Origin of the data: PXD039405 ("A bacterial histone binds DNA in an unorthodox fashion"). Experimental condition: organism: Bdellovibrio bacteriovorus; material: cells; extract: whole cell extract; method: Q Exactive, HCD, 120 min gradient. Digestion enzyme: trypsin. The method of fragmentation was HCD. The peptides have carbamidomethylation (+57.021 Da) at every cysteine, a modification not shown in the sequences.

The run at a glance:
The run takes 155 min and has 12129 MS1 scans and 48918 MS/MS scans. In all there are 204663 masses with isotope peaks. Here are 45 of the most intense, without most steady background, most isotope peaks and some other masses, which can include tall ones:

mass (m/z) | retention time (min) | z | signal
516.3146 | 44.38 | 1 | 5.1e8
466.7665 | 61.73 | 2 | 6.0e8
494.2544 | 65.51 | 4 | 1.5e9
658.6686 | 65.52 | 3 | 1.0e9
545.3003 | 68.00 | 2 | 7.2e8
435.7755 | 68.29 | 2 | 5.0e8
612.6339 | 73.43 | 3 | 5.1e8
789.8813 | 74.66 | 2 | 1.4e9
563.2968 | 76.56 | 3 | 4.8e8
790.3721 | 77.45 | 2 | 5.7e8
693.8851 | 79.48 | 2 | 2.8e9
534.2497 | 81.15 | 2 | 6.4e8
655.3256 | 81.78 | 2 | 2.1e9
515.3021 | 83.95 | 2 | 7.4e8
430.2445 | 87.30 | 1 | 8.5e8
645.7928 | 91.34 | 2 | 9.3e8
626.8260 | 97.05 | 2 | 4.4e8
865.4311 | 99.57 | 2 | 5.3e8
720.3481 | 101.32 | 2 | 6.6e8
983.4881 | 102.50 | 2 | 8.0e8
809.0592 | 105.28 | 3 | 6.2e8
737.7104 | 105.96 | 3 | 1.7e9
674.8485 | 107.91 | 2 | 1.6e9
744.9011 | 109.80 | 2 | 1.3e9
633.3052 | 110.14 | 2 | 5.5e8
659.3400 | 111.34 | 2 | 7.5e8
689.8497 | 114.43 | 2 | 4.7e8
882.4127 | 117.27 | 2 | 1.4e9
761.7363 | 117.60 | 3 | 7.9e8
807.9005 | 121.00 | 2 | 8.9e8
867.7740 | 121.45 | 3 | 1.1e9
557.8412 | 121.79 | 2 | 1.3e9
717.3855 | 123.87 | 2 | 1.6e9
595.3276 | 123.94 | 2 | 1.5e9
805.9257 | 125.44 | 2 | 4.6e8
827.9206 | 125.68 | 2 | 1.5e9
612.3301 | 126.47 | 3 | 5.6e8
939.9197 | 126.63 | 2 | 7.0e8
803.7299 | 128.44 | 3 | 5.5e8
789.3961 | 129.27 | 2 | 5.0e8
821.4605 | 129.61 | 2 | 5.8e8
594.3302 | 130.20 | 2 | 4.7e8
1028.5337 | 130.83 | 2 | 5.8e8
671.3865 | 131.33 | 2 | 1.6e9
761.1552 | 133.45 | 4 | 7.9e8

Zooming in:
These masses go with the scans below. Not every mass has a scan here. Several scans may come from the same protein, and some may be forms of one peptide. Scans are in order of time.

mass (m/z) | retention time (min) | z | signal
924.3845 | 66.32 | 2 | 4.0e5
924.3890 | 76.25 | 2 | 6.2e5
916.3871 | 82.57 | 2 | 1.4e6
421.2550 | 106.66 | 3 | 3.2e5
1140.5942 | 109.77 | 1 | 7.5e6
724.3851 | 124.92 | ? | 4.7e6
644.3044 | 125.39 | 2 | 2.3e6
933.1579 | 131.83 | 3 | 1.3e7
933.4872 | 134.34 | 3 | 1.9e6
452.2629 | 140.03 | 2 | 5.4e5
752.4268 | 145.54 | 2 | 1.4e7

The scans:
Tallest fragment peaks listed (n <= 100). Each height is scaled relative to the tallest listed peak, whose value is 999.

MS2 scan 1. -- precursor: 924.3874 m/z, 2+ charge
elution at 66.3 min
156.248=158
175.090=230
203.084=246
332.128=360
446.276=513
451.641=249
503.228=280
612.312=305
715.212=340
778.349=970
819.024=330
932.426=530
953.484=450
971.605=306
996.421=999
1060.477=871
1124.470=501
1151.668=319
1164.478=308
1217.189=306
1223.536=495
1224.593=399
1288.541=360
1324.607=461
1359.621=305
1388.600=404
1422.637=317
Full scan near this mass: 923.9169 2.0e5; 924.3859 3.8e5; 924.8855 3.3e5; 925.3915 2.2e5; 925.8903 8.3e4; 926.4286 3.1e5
Match: MAEQTYQAM[+15.9949]GCDGLTR
ID confidence: very likely, 90%
Could also be: n/a
Assignments:
996.421	y9
778.349	y7
1060.477	y10-64
932.426	y9-64
446.276	y4
1124.470	y10
1223.536	y11-64
1388.600	y12
332.128	b3
203.084	b2
175.090	a2

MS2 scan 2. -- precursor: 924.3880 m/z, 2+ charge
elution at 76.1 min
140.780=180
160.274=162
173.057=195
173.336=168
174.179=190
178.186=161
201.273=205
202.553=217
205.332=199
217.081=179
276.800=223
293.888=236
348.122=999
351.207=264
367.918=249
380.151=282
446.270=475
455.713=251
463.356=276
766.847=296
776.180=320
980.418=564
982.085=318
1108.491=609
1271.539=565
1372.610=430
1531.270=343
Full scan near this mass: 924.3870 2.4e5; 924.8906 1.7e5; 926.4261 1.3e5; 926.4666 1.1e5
Match: M[+15.9949]AEQTYQAMGCDGLTR
ID confidence: very likely, 90%
Could also be: n/a
Assignments:
348.122	b3
1108.491	y10
1271.539	y11
980.418	y9
446.270	y4
1372.610	y12

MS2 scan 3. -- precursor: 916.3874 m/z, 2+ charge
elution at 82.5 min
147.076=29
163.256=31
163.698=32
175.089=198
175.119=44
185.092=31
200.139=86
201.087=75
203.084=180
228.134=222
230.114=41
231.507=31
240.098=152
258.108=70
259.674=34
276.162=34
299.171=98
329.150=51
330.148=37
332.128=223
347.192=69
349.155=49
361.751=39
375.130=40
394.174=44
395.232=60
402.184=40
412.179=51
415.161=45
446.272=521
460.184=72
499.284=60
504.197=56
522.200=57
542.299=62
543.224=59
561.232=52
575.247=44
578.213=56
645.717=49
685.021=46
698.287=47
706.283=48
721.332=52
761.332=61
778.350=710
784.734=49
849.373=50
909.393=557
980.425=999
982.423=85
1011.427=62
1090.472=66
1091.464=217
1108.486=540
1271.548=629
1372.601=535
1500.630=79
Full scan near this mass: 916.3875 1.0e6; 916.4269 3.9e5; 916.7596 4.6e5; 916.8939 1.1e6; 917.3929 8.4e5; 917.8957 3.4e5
Against scan 1, the neutral mass is about 16.00 Da lighter. The peaks in common include that scan's b2, b3, y4 and y7. Moved by the same mass: that scan's y9 to 980.425, y10 to 1108.486, y12 to 1372.601.
Match: MAEQTYQAMGCDGLTR
ID confidence: very likely, 90%
Could also be: n/a
Assignments:
980.425	y9
778.350	y7
1271.548	y11
909.393	y8
1108.486	y10
1372.601	y12
446.272	y4
332.128	b3
1091.464	y10-17
175.089	a2
203.084	b2
240.098	int EQ-18
201.087	int AE
460.184	b4
258.108	int EQ
1090.472	y10-18
761.332	y7-17
543.224	b5-18
561.232	b5
721.332	y6
706.283	b6-18
175.119	y1
230.114	int QT
276.162	y2

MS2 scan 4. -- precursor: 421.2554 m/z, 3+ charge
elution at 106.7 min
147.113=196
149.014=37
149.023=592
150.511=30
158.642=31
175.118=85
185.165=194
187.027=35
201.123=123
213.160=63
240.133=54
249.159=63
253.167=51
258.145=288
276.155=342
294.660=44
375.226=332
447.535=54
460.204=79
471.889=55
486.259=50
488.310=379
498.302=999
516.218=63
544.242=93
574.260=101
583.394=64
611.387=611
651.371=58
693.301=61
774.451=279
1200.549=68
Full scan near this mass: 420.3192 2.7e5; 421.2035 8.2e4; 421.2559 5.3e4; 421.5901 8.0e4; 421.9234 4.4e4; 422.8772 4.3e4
Match: LRLDLYLVEK
ID confidence: near certain, 99%
Could also be: n/a
Assignments:
498.302	b4
611.387	b5
488.310	y4
276.155	y2
375.226	y3
258.145	y2-18
774.451	b6
147.113	y1
185.165	int LV-28
583.394	a5
213.160	int LV
651.371	y5
253.167	b2-17

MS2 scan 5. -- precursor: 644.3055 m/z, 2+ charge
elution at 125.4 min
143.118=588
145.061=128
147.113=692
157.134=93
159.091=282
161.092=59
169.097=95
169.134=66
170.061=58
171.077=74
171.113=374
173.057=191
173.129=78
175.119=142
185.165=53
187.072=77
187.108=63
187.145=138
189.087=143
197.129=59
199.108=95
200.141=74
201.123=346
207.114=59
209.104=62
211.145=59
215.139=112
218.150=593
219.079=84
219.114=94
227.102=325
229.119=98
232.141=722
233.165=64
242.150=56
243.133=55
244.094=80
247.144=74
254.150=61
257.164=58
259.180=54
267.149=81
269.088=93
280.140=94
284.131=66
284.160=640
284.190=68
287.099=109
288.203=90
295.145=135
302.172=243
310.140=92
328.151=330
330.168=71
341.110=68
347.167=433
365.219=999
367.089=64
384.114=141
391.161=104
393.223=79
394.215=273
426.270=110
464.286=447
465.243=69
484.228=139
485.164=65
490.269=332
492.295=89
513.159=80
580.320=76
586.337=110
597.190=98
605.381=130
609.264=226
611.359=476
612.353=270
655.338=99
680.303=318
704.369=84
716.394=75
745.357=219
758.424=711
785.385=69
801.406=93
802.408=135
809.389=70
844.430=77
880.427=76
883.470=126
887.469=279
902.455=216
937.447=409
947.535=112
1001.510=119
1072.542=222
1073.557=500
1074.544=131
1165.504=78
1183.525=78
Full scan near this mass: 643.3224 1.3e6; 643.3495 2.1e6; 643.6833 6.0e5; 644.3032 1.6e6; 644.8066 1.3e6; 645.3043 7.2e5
Match: DGNNEFFVFAK
ID confidence: near certain, 99%
Could also be: n/a
Assignments:
365.219	y3
758.424	y6
147.113	y1
218.150	y2
611.359	y5
464.286	y4
201.123	y2-17
887.469	y7
394.215	int FFV
173.057	b2
384.114	b4-17
145.061	a2
1001.510	y8
287.099	b3
391.161	int NEF
269.088	b3-18
513.159	b5-17
200.141	y2-18
Likely interfering peptide: AHAIVLYDIGSLAFDDGR/3 at m/z 645.00, with y1 175.119, b2 209.104, y2 232.141, b3 280.140, y3 347.167, b4 393.223, b5 492.295, b6 605.381, y5 609.264, y6 680.303, b8 883.470

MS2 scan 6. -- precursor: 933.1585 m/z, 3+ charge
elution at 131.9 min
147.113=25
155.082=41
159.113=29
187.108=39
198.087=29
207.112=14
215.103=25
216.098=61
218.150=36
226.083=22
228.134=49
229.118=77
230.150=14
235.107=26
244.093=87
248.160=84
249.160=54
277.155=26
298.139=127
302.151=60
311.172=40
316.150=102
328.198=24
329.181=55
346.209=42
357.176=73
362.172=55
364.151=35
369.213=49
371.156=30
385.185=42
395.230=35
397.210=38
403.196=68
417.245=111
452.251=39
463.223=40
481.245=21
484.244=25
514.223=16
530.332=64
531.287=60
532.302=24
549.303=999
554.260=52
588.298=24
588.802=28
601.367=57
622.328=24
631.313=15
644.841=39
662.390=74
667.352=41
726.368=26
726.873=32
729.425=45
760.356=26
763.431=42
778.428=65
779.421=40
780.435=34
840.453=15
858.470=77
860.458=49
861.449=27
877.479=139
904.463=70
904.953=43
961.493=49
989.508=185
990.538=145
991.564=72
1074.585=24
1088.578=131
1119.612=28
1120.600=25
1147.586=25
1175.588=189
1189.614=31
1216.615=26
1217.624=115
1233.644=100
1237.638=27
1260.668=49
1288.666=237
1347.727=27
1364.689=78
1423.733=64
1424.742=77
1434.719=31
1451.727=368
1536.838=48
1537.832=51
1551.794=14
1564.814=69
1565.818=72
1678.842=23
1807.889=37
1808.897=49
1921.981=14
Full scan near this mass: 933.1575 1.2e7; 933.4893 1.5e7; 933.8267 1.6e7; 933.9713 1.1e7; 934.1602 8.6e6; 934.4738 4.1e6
Match: VDFFIRPNGELYINEINTIPGFTK
ID confidence: near certain, 99%
Could also be: n/a
Assignments:
549.303	y5
1451.727	b12
1288.666	b11
1175.588	b10
989.508	b8
877.479	y8
1088.578	y19^2+
1233.644	y11
244.093	int NE
248.160	y2
1424.742	a12 iso1
662.390	y6
357.176	int INE
1565.818	b13 iso1
904.463	b15^2+
1564.814	b13
403.196	int PGFT
778.428	b6
1423.733	a12
216.098	int NT
302.151	int PGF
531.287	y5-18
329.181	int INT
362.172	b3
249.160	int LY-28
860.458	y8-17
1808.897	b15 iso1
228.134	int IN
1260.668	a11
369.213	int TIPG
763.431	y7
155.082	int PG
463.223	int GELY
311.172	int INT-18
187.108	a2
452.251	y4
644.841	b11^2+
1807.889	b15
395.230	y3
726.873	b12^2+ iso1
1434.719	b12-17
198.087	int NT-18
588.802	b10^2+ iso1
1119.612	y10
1216.615	y11-17
726.368	b12^2+
277.155	int LY
215.103	b2
1147.586	a10
147.113	y1
622.328	b5
588.298	b10^2+
1678.842	b14
226.083	int NE-18
230.150	y2-18
Likely interfering peptide: IDSVSFEVMEQALAQAK/2 at m/z 933.47, with y2 218.150, b2 229.118, b3 316.150, y3 346.209, y4 417.245, y5 530.332, y6 601.367, y7 729.425, y8 858.470, y11 1217.624, y12 1364.689

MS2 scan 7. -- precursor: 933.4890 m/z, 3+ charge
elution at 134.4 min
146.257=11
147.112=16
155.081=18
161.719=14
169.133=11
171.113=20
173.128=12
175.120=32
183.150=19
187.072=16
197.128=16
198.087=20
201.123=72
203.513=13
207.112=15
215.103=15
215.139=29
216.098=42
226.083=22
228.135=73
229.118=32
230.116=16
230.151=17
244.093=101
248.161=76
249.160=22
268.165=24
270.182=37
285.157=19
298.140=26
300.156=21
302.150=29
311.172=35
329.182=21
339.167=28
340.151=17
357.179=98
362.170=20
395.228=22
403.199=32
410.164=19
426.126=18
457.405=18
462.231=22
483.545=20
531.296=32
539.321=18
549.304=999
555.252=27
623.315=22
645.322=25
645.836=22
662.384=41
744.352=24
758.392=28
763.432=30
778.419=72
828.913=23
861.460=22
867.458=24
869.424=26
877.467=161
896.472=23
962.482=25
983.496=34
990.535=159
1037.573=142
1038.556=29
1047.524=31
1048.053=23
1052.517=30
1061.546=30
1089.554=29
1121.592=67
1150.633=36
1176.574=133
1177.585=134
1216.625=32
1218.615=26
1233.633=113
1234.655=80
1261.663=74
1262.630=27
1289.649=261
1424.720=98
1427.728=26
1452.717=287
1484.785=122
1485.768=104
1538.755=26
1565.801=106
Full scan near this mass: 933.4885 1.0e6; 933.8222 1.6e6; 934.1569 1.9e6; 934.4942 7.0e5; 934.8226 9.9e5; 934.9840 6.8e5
Compared with scan 6, this peptide measures about 0.99 Da heavier. The peaks in common include scan 6's y1, y2, y3, y5, y6, y7, y8 and y11. Moved by the same mass, divided by the ion's charge: scan 6's b10 to 1176.574, b11 to 1289.649, b11^2+ to 645.322, b12 to 1452.717, b13 to 1565.801.
Match: VDFFIRPN[+0.9840]GELYINEINTIPGFTK
ID confidence: very likely, 95%
Could also be: n/a
Assignments:
549.304	y5
1452.717	b12
1289.649	b11
877.467	y8
1177.585	b10 iso1
1176.574	b10
1233.633	y11
1565.801	b13
244.093	int NE
357.179	int INE
1424.720	a12
248.161	y2
1261.663	a11
228.135	int IN
778.419	b6
216.098	int NT
662.384	y6
311.172	int INT-18
403.199	int PGFT
531.296	y5-18
1216.625	y11-17
1047.524	b9
763.432	y7
215.139	int TI
302.150	int PGF
339.167	int INE-18
962.482	y17^2+
645.322	b11^2+
268.165	int IPG
867.458	y15-18^2+
896.472	y16-17^2+
395.228	y3
226.083	int NE-18
300.156	int GEL
329.182	int INT
198.087	int NT-18
362.170	b3
155.081	int PG
230.151	y2-18
187.072	int GE
197.128	int TI-18
147.112	y1
215.103	b2

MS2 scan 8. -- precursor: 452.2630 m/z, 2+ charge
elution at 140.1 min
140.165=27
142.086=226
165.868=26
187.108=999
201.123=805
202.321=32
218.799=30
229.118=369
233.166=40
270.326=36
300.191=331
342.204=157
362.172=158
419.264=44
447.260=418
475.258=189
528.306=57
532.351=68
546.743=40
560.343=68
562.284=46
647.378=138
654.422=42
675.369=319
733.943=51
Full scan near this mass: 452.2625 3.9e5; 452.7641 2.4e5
Match: not identified

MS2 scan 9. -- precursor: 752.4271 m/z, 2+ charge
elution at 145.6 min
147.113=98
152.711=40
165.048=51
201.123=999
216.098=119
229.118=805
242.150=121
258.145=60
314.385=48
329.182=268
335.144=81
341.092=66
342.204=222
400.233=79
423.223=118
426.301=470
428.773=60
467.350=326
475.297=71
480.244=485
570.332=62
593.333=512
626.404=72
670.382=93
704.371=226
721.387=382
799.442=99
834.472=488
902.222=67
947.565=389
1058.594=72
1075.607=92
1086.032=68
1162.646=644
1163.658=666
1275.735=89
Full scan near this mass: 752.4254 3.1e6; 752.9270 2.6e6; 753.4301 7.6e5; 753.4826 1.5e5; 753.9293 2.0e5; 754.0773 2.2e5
Match: DLISQLIQLGFEK
ID confidence: near certain, 99%
Could also be: n/a
Assignments:
201.123	a2
229.118	b2
1163.658	y10 iso1
1162.646	y10
593.333	y5
834.472	y7
480.244	y4
947.565	y8
721.387	y6
329.182	int ISQ
704.371	y6-17
342.204	b3
242.150	int QL
216.098	int SQ
423.223	y3
147.113	y1
670.382	b6
1075.607	y9
1275.735	y11
1058.594	y9-17
258.145	y2-18

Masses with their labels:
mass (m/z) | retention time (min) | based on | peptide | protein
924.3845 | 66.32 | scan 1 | MAEQTYQAM[+15.9949]GCDGLTR | ddl
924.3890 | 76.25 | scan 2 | M[+15.9949]AEQTYQAMGCDGLTR | ddl
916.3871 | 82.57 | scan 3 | MAEQTYQAMGCDGLTR | ddl
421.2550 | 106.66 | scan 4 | LRLDLYLVEK | Hemolysin (Q6MR94)
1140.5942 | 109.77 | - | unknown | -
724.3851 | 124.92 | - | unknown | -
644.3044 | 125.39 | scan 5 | DGNNEFFVFAK | Hemolysin (Q6MR94)
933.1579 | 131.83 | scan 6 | VDFFIRPNGELYINEINTIPGFTK | ddl
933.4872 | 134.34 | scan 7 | VDFFIRPN[+0.9840]GELYINEINTIPGFTK | ddl
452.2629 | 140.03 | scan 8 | unknown | -
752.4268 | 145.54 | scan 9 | DLISQLIQLGFEK | ddl

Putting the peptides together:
- Scans 1, 2, 3, 6, 7 and 9: 3 peptides of D-alanine--D-alanine ligase (ddl, Q6MQ94). These scans cover residues 284-323 and 340-352 of its 365 residues.
- Scans 4 and 5: 2 peptides of Hemolysin (Bd0200, Q6MR94). These scans cover residues 5-14 and 246-256 of its 258 residues.